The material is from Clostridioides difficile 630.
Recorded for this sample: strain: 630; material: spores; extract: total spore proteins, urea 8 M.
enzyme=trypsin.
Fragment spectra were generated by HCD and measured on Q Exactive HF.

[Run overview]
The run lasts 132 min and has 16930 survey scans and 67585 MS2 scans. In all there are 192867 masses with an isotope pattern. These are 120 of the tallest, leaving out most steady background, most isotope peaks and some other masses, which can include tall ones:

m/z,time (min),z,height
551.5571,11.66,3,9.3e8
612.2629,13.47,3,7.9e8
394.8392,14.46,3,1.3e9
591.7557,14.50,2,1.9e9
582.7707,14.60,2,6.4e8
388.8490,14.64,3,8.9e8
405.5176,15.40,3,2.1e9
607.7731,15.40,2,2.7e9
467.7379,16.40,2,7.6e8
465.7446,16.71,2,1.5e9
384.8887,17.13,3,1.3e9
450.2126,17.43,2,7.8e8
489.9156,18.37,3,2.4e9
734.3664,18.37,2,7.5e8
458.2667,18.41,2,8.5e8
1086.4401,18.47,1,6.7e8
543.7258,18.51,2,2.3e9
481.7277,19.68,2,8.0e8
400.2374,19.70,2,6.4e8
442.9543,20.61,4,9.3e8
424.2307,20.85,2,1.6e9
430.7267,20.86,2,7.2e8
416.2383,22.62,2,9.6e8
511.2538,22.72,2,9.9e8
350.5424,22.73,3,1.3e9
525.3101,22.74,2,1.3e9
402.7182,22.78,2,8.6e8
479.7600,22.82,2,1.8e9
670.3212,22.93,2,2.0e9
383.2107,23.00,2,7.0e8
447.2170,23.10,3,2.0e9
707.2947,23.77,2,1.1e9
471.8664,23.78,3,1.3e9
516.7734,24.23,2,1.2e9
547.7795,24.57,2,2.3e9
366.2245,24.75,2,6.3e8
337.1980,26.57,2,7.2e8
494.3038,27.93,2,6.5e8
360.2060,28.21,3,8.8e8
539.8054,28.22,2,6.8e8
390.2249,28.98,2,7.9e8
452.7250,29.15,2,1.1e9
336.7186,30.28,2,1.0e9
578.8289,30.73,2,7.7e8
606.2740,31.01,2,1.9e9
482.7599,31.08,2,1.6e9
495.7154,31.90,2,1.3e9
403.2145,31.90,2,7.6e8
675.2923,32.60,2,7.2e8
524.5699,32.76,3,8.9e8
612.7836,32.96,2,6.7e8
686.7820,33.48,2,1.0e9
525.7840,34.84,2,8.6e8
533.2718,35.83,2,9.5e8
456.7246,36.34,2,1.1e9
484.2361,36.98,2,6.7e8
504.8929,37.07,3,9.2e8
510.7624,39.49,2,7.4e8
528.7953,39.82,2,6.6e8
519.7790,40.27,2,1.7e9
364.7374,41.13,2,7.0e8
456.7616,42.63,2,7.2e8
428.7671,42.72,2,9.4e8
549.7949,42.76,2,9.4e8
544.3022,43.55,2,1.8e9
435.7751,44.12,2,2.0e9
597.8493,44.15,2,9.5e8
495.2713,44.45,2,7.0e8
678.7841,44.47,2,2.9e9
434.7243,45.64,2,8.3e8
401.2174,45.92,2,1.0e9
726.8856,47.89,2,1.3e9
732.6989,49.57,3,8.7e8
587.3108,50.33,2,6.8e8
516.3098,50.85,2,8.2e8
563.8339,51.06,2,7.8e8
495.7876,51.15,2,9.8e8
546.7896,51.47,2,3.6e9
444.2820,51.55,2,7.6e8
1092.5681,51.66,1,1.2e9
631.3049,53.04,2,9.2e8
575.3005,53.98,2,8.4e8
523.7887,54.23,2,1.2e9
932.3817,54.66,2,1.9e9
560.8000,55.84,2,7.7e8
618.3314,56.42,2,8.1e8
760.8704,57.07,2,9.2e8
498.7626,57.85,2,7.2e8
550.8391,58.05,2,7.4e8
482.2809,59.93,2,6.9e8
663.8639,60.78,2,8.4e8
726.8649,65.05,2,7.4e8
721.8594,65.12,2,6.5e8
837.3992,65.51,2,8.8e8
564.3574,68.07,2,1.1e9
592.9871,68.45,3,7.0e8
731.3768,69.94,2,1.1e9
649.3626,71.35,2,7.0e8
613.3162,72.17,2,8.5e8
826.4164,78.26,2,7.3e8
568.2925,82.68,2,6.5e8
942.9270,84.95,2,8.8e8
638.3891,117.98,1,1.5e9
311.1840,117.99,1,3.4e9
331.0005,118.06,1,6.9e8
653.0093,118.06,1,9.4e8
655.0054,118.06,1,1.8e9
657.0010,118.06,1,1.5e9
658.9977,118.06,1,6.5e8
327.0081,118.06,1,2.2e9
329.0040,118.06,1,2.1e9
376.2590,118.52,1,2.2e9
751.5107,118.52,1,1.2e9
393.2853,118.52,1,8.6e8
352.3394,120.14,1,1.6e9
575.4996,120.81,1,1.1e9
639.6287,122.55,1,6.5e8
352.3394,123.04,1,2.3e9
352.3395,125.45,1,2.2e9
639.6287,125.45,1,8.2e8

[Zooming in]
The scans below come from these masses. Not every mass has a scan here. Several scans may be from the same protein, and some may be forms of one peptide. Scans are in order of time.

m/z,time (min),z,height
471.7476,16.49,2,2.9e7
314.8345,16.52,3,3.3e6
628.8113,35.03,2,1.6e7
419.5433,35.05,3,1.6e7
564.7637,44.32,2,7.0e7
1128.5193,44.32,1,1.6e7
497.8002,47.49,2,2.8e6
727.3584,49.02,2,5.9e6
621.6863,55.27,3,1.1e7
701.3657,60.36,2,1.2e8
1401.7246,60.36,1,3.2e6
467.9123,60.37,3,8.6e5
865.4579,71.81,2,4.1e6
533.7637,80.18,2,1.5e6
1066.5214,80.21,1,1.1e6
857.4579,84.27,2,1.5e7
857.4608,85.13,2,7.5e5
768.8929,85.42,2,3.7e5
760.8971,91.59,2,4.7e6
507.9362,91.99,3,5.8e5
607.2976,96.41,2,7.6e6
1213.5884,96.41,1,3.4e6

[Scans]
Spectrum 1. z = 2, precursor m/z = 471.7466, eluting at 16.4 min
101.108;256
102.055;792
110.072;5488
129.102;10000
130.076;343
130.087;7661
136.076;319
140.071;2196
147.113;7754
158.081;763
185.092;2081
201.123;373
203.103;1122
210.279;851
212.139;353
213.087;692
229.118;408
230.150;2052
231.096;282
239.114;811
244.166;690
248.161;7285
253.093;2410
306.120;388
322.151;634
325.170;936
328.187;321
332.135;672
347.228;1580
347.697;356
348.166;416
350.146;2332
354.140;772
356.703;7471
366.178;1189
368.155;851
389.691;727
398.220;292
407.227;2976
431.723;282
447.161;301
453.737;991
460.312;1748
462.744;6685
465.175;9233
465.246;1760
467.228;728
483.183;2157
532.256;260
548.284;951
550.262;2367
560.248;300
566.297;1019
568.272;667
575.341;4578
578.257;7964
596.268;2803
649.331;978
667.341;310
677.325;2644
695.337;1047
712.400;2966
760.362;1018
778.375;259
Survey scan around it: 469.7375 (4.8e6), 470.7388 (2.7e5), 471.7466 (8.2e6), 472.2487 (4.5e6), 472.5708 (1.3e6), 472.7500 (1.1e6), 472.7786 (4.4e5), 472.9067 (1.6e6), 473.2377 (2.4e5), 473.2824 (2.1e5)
Candidate peptides: {"ETHDLVTK": "almost certain, 99%"}
Protein: 4-hydroxy-tetrahydrodipicolinate synthase (dapA2, Q17ZW8)
Interpreted peaks: 101.108: imm. K, 102.055: a1, 110.072: imm. H, 129.102: y1-H2O, 130.087: y1-NH3, 147.113: y1, 201.123: int(VT), 203.103: a2, 213.087: b2-H2O, 229.118: int(DL), 230.150: y2-H2O, 231.096: b2, 239.114: int(TH), 248.161: y2, 253.093: int(HD), 328.187: int(DLV), 347.228: y3, 347.697: y6-H2O 2+, 350.146: b3-H2O, 354.140: int(THD), 356.703: y6 2+, 366.178: int(HDL), 368.155: b3, 389.691: b7-H2O 2+, 398.220: y7-H2O 2+, 407.227: y7 2+, 460.312: y4, 462.744: prec-H2O 2+, 465.175: b4-H2O, 465.246: int(HDLV), 467.228: int(THDL), 483.183: b4, 568.272: a5, 575.341: y5, 578.257: b5-H2O, 596.268: b5, 667.341: a6, 677.325: b6-H2O, 695.337: b6, 712.400: y6, 778.375: b7-H2O

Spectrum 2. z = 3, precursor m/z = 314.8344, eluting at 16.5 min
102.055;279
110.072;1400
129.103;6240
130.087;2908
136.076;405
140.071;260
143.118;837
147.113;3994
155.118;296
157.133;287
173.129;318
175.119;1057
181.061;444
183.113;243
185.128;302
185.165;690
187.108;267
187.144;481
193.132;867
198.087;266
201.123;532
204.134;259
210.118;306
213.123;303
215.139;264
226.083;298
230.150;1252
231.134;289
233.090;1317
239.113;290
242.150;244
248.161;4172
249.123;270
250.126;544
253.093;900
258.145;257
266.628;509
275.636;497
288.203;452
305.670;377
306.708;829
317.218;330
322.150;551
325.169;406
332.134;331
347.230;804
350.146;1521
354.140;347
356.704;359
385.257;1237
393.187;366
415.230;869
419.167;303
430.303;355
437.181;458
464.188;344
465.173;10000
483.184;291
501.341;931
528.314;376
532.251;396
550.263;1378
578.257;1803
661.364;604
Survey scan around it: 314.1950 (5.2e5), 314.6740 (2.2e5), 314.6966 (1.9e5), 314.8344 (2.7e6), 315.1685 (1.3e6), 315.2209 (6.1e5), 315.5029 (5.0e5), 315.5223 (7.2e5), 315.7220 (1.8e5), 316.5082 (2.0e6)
Same neutral mass as scan 1, in a different charge state and at about the same time. Recurring here: that scan's b4, y1, y2, y3 and y6 2+.
Candidate peptides: {"ETHDLVTK": "almost certain, 99%"}
Protein: 4-hydroxy-tetrahydrodipicolinate synthase (dapA2, Q17ZW8)
Interpreted peaks: 102.055: a1, 110.072: imm. H, 129.103: y1-H2O, 130.087: y1-NH3, 147.113: y1, 173.129: int(VT-CO), 183.113: int(VT-H2O), 201.123: int(VT), 230.150: y2-H2O, 231.134: y2-NH3, 233.090: b4-H2O 2+, 239.113: int(TH), 248.161: y2, 253.093: int(HD), 347.230: y3, 350.146: b3-H2O, 354.140: int(THD), 356.704: y6 2+, 465.173: b4-H2O, 483.184: b4, 578.257: b5-H2O

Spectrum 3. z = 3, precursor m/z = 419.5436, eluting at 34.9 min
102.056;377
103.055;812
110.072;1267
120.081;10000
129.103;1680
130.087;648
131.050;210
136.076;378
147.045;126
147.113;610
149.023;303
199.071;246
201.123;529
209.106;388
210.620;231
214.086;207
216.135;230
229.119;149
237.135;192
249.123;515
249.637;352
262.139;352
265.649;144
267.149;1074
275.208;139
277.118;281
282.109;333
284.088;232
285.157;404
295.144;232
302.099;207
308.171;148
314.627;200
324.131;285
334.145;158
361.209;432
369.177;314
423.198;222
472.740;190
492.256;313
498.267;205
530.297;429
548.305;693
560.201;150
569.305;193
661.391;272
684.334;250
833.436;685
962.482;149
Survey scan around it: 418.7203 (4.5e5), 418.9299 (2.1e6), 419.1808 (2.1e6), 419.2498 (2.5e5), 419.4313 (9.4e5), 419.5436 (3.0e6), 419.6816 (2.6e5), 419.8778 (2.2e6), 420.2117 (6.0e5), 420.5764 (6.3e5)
Candidate peptides: {"FFEGDIEGSKK": "almost certain, 99%"}
Protein: 4-hydroxy-tetrahydrodipicolinate synthase (dapA2, Q17ZW8)
Interpreted peaks: 102.056: imm. E, 120.081: imm. F, 129.103: y1-H2O, 130.087: y1-NH3, 147.113: y1, 201.123: int(DI-CO), 216.135: int(SK), 229.119: int(DI), 249.123: int(FE-CO), 265.649: y5-H2O 2+, 267.149: a2, 275.208: y2, 277.118: int(FE), 284.088: int(EGD-H2O), 295.144: b2, 302.099: int(EGD), 472.740: y9-H2O 2+, 530.297: y5-H2O, 548.305: y5, 661.391: y6, 833.436: y8, 962.482: y9

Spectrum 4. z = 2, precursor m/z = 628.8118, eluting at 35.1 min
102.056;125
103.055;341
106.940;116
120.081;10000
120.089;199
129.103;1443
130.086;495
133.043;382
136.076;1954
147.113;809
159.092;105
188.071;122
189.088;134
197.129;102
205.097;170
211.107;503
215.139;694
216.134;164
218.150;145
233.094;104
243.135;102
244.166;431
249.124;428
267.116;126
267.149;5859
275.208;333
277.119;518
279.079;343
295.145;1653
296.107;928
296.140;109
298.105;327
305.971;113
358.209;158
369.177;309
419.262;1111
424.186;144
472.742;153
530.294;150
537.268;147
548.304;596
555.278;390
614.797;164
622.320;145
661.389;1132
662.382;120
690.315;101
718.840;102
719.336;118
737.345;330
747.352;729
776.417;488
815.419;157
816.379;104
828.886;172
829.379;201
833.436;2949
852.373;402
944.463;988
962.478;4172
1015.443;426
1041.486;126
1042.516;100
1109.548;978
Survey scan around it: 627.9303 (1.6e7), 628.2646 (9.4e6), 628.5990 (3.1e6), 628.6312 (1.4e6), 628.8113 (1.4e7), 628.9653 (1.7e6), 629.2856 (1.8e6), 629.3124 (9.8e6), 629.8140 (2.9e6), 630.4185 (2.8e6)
Same neutral mass as scan 3, at another charge and at about the same time. The peaks in common include that scan's b2, y1, y2, y5, y6, y8 and y9.
Candidate peptides: {"FFEGDIEGSKK": "almost certain, 99%"}
Protein: 4-hydroxy-tetrahydrodipicolinate synthase (dapA2, Q17ZW8)
Interpreted peaks: 102.056: imm. E, 120.081: imm. F, 129.103: y1-H2O, 130.086: y1-NH3, 147.113: y1, 215.139: int(IE-CO), 216.134: int(SK), 243.135: int(IE), 249.124: int(FE-CO), 267.149: a2, 275.208: y2, 277.119: int(FE), 295.145: b2, 419.262: y4, 424.186: b3, 472.742: y9-H2O 2+, 530.294: y5-H2O, 548.304: y5, 555.278: y10 2+, 661.389: y6, 776.417: y7, 815.419: y8-H2O, 833.436: y8, 944.463: y9-H2O, 962.478: y9, 1109.548: y10

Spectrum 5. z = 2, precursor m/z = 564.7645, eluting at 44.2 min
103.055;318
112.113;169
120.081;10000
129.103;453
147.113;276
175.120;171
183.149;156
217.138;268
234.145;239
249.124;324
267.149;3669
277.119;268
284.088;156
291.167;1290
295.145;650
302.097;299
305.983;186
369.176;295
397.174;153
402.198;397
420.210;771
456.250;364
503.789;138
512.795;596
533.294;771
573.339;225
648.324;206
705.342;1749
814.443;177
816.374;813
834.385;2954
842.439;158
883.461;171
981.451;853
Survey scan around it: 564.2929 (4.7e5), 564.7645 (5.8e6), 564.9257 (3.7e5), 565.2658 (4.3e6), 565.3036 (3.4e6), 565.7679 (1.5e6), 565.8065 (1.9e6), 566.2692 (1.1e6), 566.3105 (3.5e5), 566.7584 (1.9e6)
Compared with scan 3, the neutral mass is about 128.09 Da lighter. Shared peaks include scan 3's b2 and y1. Moved by the same mass: that scan's y5 to 420.210 (y4 here), y6 to 533.294 (y5 here), y8 to 705.342 (y7 here), y9 to 834.385 (y8 here).
Candidate peptides: {"FFEGDIEGSK": "almost certain, 99%"}
Protein: 4-hydroxy-tetrahydrodipicolinate synthase (dapA2, Q17ZW8)
Interpreted peaks: 120.081: imm. F, 129.103: y1-H2O, 147.113: y1, 234.145: y2, 249.124: int(FE-CO), 267.149: y5 2+, 277.119: int(FE), 284.088: int(EGD-H2O), 291.167: y3, 295.145: b2, 302.097: int(EGD), 402.198: y4-H2O, 420.210: y4, 533.294: y5, 648.324: y6, 705.342: y7, 816.374: y8-H2O, 834.385: y8, 981.451: y9

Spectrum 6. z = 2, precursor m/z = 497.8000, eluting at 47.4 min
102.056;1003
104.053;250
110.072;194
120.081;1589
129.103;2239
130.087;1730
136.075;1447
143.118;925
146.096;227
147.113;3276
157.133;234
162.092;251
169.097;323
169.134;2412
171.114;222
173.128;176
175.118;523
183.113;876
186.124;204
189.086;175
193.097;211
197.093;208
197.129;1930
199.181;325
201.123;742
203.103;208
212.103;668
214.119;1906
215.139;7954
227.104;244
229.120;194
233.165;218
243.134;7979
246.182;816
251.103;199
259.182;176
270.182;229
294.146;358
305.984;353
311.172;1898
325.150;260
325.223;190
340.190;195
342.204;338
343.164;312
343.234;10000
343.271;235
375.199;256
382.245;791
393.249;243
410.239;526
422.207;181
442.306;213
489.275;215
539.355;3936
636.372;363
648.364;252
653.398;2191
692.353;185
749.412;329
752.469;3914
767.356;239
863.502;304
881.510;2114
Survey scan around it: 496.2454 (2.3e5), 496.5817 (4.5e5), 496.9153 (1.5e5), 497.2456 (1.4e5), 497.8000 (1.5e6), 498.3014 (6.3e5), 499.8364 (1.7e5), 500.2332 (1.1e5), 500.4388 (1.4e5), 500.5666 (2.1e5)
Candidate peptides: {"IEVNPVPVK": "almost certain, 99%"}
Protein: 4-hydroxy-tetrahydrodipicolinate synthase (dapA2, Q17ZW8)
Interpreted peaks: 102.056: imm. E, 129.103: y1-H2O, 130.087: y1-NH3, 147.113: y1, 169.134: int(PV-CO), 186.124: int(VN-CO), 197.129: int(PV), 201.123: int(EV-CO), 212.103: int(NP), 214.119: int(VN), 215.139: a2, 229.120: int(EV), 243.134: b2, 246.182: y2, 270.182: y5 2+, 311.172: int(VNP), 325.150: int(EVN-H2O), 325.223: y3-H2O, 342.204: b3, 343.164: int(EVN), 343.234: y3, 393.249: int(PVPV), 410.239: int(VNPV), 442.306: y4, 539.355: y5, 636.372: y6-NH3, 653.398: y6, 749.412: b7, 752.469: y7, 863.502: y8-H2O, 881.510: y8

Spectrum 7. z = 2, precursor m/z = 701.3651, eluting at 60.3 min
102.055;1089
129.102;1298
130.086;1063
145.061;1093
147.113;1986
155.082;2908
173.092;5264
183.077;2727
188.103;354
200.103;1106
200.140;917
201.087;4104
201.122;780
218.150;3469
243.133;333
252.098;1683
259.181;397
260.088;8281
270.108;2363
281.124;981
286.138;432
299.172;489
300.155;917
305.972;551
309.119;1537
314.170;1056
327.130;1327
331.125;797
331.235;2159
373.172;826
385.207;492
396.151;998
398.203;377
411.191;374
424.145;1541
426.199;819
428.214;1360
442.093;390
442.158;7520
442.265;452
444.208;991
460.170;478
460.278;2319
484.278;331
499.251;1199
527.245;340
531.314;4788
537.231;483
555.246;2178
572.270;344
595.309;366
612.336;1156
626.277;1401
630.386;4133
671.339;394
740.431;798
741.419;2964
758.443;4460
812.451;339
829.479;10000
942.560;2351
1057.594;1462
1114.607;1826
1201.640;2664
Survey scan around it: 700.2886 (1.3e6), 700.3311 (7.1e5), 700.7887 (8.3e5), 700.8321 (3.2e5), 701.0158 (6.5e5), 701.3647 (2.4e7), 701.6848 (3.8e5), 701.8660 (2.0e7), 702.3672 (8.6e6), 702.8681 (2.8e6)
Candidate peptides: {"EASGDLAQVAEIAK": "almost certain, 99%"}
Protein: 4-hydroxy-tetrahydrodipicolinate synthase (dapA2, Q17ZW8)
Interpreted peaks: 102.055: a1, 129.102: y1-H2O, 130.086: y1-NH3, 145.061: int(SG), 147.113: y1, 173.092: a2, 183.077: b2-H2O, 200.103: int(AQ), 200.140: y2-H2O, 201.087: b2, 201.122: y2-NH3, 218.150: y2, 243.133: int(EI), 260.088: int(SGD), 270.108: b3-H2O, 286.138: int(GDL), 299.172: int(AQV), 300.155: int(DLA), 314.170: int(AEI), 327.130: b4-H2O, 331.125: int(ASGD), 331.235: y3, 373.172: int(SGDL), 385.207: int(AEIA), 428.214: int(DLAQ), 442.158: b5-H2O, 442.265: y4-H2O, 460.170: b5, 460.278: y4, 531.314: y5, 555.246: b6-H2O, 626.277: b7-H2O, 630.386: y6, 740.431: y7-H2O, 741.419: y7-NH3, 758.443: y7, 812.451: y8-NH3, 829.479: y8, 942.560: y9, 1057.594: y10, 1114.607: y11, 1201.640: y12

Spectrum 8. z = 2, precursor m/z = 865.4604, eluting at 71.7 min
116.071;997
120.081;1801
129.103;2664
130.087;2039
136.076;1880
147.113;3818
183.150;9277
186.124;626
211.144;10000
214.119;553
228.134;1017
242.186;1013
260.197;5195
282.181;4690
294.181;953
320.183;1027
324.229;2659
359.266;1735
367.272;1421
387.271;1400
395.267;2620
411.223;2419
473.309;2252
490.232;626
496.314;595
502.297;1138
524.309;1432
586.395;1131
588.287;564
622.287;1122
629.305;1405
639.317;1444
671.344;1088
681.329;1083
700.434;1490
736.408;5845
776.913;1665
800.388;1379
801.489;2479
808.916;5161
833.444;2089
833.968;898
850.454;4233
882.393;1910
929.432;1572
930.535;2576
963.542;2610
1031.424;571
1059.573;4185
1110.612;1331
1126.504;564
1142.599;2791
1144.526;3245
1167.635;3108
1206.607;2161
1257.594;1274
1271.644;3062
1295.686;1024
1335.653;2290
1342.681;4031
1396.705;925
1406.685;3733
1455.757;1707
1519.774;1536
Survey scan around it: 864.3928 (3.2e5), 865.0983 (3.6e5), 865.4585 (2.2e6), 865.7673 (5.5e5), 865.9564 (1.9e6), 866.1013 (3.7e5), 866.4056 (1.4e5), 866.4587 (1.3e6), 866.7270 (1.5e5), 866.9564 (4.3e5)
Candidate peptides: {"LPLAEM(ox)EETNLNVLK": "highly likely, 90%"}
Protein: 4-hydroxy-tetrahydrodipicolinate synthase (dapA2, Q17ZW8)
Interpreted peaks: 129.103: y1-H2O, 130.087: y1-NH3, 147.113: y1, 183.150: a2, 186.124: int(NV-CO), 211.144: b2, 214.119: int(NV), 228.134: int(NL), 242.186: y2-H2O, 260.197: y2, 282.181: int(PLA), 324.229: b3, 359.266: y3, 367.272: a4, 395.267: b4, 411.223: int(PLAE), 473.309: y4, 496.314: a5, 524.309: b5, 586.395: y5, 671.344: b6, 700.434: y6, 776.913: y14-CH4SO 2+, 800.388: b7, 801.489: y7, 808.916: y14 2+, 929.432: b8, 930.535: y8, 1059.573: y9, 1126.504: b10-H2O, 1144.526: b10, 1206.607: y10, 1257.594: b11, 1271.644: y11-CH4SO, 1335.653: y11, 1342.681: y12-CH4SO, 1406.685: y12, 1519.774: y13

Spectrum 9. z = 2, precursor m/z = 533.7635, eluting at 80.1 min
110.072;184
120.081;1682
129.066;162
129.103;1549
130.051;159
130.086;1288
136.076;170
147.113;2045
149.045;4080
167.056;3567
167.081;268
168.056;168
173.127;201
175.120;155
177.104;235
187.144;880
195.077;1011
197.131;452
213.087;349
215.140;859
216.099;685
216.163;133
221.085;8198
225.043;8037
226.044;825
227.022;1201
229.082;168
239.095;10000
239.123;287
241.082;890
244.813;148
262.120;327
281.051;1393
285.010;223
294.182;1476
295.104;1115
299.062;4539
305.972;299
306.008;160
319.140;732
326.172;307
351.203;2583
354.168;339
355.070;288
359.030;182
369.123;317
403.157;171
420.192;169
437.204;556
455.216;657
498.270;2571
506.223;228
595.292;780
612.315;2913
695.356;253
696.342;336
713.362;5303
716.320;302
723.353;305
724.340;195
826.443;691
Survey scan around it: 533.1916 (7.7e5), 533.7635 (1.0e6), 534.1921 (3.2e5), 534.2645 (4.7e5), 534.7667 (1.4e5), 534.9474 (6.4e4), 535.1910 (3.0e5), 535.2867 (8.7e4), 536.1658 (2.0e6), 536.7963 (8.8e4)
Candidate peptides: {"(pyro)-QELTNFGFK": "almost certain, 99%"}
Protein: 4-hydroxy-tetrahydrodipicolinate synthase (dapA2, Q17ZW8)
Interpreted peaks: 120.081: imm. F, 129.103: y1-H2O, 130.086: y1-NH3, 147.113: y1, 213.087: a2, 241.082: b2, 294.182: y2, 319.140: int(NFG), 326.172: a3, 351.203: y3, 354.168: b3, 437.204: b4-H2O, 455.216: b4, 498.270: y4, 595.292: y5-NH3, 612.315: y5, 695.356: y6-H2O, 696.342: y6-NH3, 713.362: y6, 716.320: b6, 826.443: y7

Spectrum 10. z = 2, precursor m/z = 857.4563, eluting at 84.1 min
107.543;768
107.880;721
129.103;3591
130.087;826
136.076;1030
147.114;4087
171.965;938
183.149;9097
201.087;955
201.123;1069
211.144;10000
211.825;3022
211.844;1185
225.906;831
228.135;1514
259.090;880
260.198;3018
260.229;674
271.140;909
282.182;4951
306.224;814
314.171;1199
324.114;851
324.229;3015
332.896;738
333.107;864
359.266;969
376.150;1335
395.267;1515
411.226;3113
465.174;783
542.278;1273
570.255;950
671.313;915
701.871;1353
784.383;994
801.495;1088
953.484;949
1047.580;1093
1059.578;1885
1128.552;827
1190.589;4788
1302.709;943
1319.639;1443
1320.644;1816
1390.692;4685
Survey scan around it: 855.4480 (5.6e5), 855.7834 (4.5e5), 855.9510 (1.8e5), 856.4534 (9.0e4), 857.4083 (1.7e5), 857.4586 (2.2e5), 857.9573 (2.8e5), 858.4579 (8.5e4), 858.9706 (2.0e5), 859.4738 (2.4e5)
Against scan 8, the neutral mass is about 16.01 Da lighter. The peaks in common include scan 8's b2, b3, b4, y1, y2, y3, y7 and y9. Moved by the same mass: scan 8's b7 to 784.383, y11 to 1319.639, y12 to 1390.692.
Candidate peptides: {"LPLAEMEETNLNVLK": "almost certain, 99%"}
Protein: 4-hydroxy-tetrahydrodipicolinate synthase (dapA2, Q17ZW8)
Interpreted peaks: 129.103: y1-H2O, 130.087: y1-NH3, 147.114: y1, 183.149: a2, 201.087: int(AE), 211.144: b2, 228.135: int(NL), 260.198: y2, 282.182: int(PLA), 314.171: int(LAE), 324.229: b3, 359.266: y3, 395.267: b4, 411.226: int(PLAE), 671.313: int(PLAEME), 784.383: b7, 801.495: y7, 1059.578: y9, 1319.639: y11, 1320.644: y11 13C, 1390.692: y12

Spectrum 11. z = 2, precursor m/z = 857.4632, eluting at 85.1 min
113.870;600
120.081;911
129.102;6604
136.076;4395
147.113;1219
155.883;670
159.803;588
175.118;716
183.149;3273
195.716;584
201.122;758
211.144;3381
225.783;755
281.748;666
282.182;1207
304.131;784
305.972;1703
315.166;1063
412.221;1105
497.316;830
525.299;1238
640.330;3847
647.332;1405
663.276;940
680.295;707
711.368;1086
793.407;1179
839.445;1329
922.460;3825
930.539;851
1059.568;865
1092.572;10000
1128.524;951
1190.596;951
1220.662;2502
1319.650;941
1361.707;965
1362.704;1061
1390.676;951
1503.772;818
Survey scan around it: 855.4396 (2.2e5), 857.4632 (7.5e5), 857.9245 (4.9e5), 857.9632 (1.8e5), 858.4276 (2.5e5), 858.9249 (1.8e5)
The same precursor as scan 10. Recurring here: scan 10's b2, y1, y9, y11 and y12.
Candidate peptides: {"LPLAEMEETNLNVLK": "highly likely, 90%"}
Protein: 4-hydroxy-tetrahydrodipicolinate synthase (dapA2, Q17ZW8)
Interpreted peaks: 129.102: y1-H2O, 147.113: y1, 183.149: a2, 211.144: b2, 282.182: int(PLA), 1059.568: y9, 1128.524: b10, 1319.650: y11, 1390.676: y12, 1503.772: y13

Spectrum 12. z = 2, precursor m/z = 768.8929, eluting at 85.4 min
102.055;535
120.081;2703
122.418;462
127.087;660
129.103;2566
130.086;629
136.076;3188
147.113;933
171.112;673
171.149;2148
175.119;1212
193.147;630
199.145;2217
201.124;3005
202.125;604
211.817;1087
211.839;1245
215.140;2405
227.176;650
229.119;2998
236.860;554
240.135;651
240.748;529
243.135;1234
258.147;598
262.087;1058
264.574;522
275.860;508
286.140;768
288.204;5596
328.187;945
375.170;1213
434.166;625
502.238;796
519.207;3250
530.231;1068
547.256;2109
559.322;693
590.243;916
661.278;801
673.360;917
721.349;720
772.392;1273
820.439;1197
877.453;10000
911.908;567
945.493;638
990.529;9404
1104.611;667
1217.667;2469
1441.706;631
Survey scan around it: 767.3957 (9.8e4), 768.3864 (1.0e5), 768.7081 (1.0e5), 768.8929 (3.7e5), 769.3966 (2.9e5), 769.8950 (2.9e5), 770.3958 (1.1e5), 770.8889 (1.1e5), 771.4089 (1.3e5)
Candidate peptides: {"TAM(ox)NLLGFNVGDLR": "about even, 50%", "TAM(ox)NILGFNVGDLR": "about even, 50%"}
Protein: 4-hydroxy-tetrahydrodipicolinate synthase (dapA2, Q17ZW8)
Interpreted peaks (first sequence): 120.081: imm. F, 171.112: int(LG), 175.119: y1, 201.124: int(DL-CO), 202.125: int(DL-CO) 13C, 227.176: int(LL), 229.119: int(DL), 262.087: int(M(ox)N), 286.140: int(GDL), 288.204: y2, 375.170: int(M(ox)NL), 434.166: b4, 530.231: b5-NH3, 547.256: b5, 559.322: y5, 673.360: y6, 820.439: y7, 877.453: y8, 990.529: y9, 1217.667: y11

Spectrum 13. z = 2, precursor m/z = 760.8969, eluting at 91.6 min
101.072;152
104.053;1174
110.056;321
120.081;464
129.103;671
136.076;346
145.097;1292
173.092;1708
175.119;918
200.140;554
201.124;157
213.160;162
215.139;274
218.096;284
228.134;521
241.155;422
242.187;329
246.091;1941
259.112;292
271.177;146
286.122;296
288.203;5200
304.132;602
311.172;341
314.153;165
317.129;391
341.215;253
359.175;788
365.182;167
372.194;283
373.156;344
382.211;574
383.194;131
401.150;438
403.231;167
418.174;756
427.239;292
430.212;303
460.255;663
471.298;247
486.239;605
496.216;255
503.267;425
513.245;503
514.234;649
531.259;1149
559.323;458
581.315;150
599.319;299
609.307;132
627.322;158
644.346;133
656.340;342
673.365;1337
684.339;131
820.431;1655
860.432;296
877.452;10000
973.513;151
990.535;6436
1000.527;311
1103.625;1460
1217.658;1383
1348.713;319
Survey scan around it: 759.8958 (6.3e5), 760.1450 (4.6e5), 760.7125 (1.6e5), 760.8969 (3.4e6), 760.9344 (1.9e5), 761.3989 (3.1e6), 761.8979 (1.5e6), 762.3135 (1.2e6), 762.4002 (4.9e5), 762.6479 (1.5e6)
Candidate peptides: {"TAMNLLGFNVGDLR": "about even, 50%", "TAMNILGFNVGDLR": "about even, 50%"}
Protein: 4-hydroxy-tetrahydrodipicolinate synthase (dapA2, Q17ZW8)
Interpreted peaks (first sequence): 104.053: imm. M, 120.081: imm. F, 145.097: a2, 173.092: b2, 175.119: y1, 200.140: int(NL-CO), 218.096: int(MN-CO), 228.134: int(NL), 246.091: int(MN), 271.177: y2-NH3, 286.122: b3-H2O, 288.203: y2, 304.132: b3, 317.129: int(AMN), 359.175: int(MNL), 401.150: b4-NH3, 403.231: y3, 418.174: b4, 430.212: int(AMNL), 460.255: y4, 503.267: a5, 513.245: b5-H2O, 514.234: b5-NH3, 531.259: b5, 559.323: y5, 627.322: b6-NH3, 644.346: b6, 656.340: y6-NH3, 673.365: y6, 684.339: b7-NH3, 820.431: y7, 860.432: y8-NH3, 877.452: y8, 973.513: y9-NH3, 990.535: y9, 1103.625: y10, 1217.658: y11, 1348.713: y12

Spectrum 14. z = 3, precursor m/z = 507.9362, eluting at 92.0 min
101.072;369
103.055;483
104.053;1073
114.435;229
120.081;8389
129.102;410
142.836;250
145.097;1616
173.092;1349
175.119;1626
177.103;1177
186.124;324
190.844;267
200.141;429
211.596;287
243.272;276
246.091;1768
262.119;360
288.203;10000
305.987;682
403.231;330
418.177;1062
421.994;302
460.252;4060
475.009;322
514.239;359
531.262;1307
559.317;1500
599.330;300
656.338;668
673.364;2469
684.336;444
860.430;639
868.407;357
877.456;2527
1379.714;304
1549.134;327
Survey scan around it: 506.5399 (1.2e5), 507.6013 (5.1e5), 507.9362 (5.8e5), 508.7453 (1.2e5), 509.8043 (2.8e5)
Candidate peptides: {"TAMNILGFNVGDLR picked at isotope +1": "more likely than not, 75%", "TAMNLLGFNVGDLR picked at isotope +1": "less likely, 25%"}
Protein: 4-hydroxy-tetrahydrodipicolinate synthase (dapA2, Q17ZW8)
Interpreted peaks (first sequence): 104.053: imm. M, 120.081: imm. F, 145.097: a2, 173.092: b2, 175.119: y1, 246.091: int(MN), 262.119: int(FN), 288.203: y2, 403.231: y3, 418.177: b4, 460.252: y4, 514.239: b5-NH3, 531.262: b5, 559.317: y5, 656.338: y6-NH3, 673.364: y6, 684.336: b7-NH3, 860.430: y8-NH3, 877.456: y8

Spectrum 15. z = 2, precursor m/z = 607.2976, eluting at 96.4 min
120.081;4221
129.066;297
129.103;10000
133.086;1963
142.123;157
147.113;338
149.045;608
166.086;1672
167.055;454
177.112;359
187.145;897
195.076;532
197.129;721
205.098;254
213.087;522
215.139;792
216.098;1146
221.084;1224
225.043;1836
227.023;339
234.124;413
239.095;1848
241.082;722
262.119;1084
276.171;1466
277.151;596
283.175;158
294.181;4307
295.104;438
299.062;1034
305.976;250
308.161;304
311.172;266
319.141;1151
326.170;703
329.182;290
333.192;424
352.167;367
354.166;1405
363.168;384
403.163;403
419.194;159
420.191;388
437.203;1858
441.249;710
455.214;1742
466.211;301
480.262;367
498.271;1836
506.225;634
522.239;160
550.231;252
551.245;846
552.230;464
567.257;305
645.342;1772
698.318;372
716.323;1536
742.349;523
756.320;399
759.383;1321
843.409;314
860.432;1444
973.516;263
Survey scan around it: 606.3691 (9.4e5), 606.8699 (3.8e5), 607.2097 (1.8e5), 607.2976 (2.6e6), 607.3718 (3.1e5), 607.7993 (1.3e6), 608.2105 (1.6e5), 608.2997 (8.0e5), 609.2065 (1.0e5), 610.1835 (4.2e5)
Relative to scan 9, this peptide measures about 147.07 Da heavier. Shared peaks include that scan's b2, b3, b4 and b6. Moved by the same mass: scan 9's y1 to 294.181 (y2 here), y2 to 441.249 (y3 here), y3 to 498.271 (y4 here), y4 to 645.342 (y5 here), y5 to 759.383 (y6 here).
Candidate peptides: {"(pyro)-QELTNFGFKF": "almost certain, 99%"}
Protein: 4-hydroxy-tetrahydrodipicolinate synthase (dapA2, Q17ZW8)
Interpreted peaks: 120.081: imm. F, 166.086: y1, 187.145: int(LT-CO), 197.129: int(LT-H2O), 205.098: int(FG), 213.087: a2, 215.139: int(LT), 216.098: int(TN), 234.124: int(NF-CO), 241.082: b2, 262.119: int(NF), 276.171: y2-H2O, 277.151: y2-NH3, 294.181: y2, 311.172: int(LTN-H2O), 319.141: int(NFG), 326.170: a3, 329.182: int(LTN), 333.192: int(GFK), 352.167: int(FGF), 354.166: b3, 363.168: int(TNF), 420.191: int(TNFG), 437.203: b4-H2O, 441.249: y3, 455.214: b4, 466.211: int(NFGF), 480.262: y4-H2O, 498.271: y4, 551.245: b5-H2O, 552.230: b5-NH3, 645.342: y5, 698.318: b6-H2O, 716.323: b6, 742.349: y6-NH3, 756.320: b7-NH3, 759.383: y6, 843.409: y7-NH3, 860.432: y7, 973.516: y8

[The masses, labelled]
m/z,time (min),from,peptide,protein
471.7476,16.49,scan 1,ETHDLVTK,dapA2
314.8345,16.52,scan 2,ETHDLVTK,dapA2
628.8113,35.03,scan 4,FFEGDIEGSKK,dapA2
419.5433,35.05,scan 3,FFEGDIEGSKK,dapA2
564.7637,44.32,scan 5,FFEGDIEGSK,dapA2
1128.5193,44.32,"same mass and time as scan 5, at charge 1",FFEGDIEGSK,dapA2
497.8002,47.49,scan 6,IEVNPVPVK,dapA2
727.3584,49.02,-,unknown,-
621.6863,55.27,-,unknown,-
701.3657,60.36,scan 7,EASGDLAQVAEIAK,dapA2
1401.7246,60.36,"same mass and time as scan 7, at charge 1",EASGDLAQVAEIAK,dapA2
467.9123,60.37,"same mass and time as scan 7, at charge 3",EASGDLAQVAEIAK,dapA2
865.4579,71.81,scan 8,LPLAEM(ox)EETNLNVLK,dapA2
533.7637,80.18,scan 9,(pyro)-QELTNFGFK,dapA2
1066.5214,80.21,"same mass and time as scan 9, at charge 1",(pyro)-QELTNFGFK,dapA2
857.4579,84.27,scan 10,LPLAEMEETNLNVLK,dapA2
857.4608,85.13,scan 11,LPLAEMEETNLNVLK,dapA2
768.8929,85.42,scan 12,TAM(ox)NLLGFNVGDLR (I or L uncertain),dapA2
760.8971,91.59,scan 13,TAMNLLGFNVGDLR (I or L uncertain),dapA2
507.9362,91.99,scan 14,TAMNILGFNVGDLR picked at isotope +1 (I or L uncertain),dapA2
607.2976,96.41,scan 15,(pyro)-QELTNFGFKF,dapA2
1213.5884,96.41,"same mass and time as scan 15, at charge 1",(pyro)-QELTNFGFKF,dapA2

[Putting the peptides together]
- Scans 1, 2, 3, 4, 5, 6, 7, 8, 9, 10, 11, 12, 13, 14 and 15: 10 peptides of 4-hydroxy-tetrahydrodipicolinate synthase (dapA2, Q17ZW8). These scans cover residues 163-176, 214-232 and 246-293 of its 293 residues.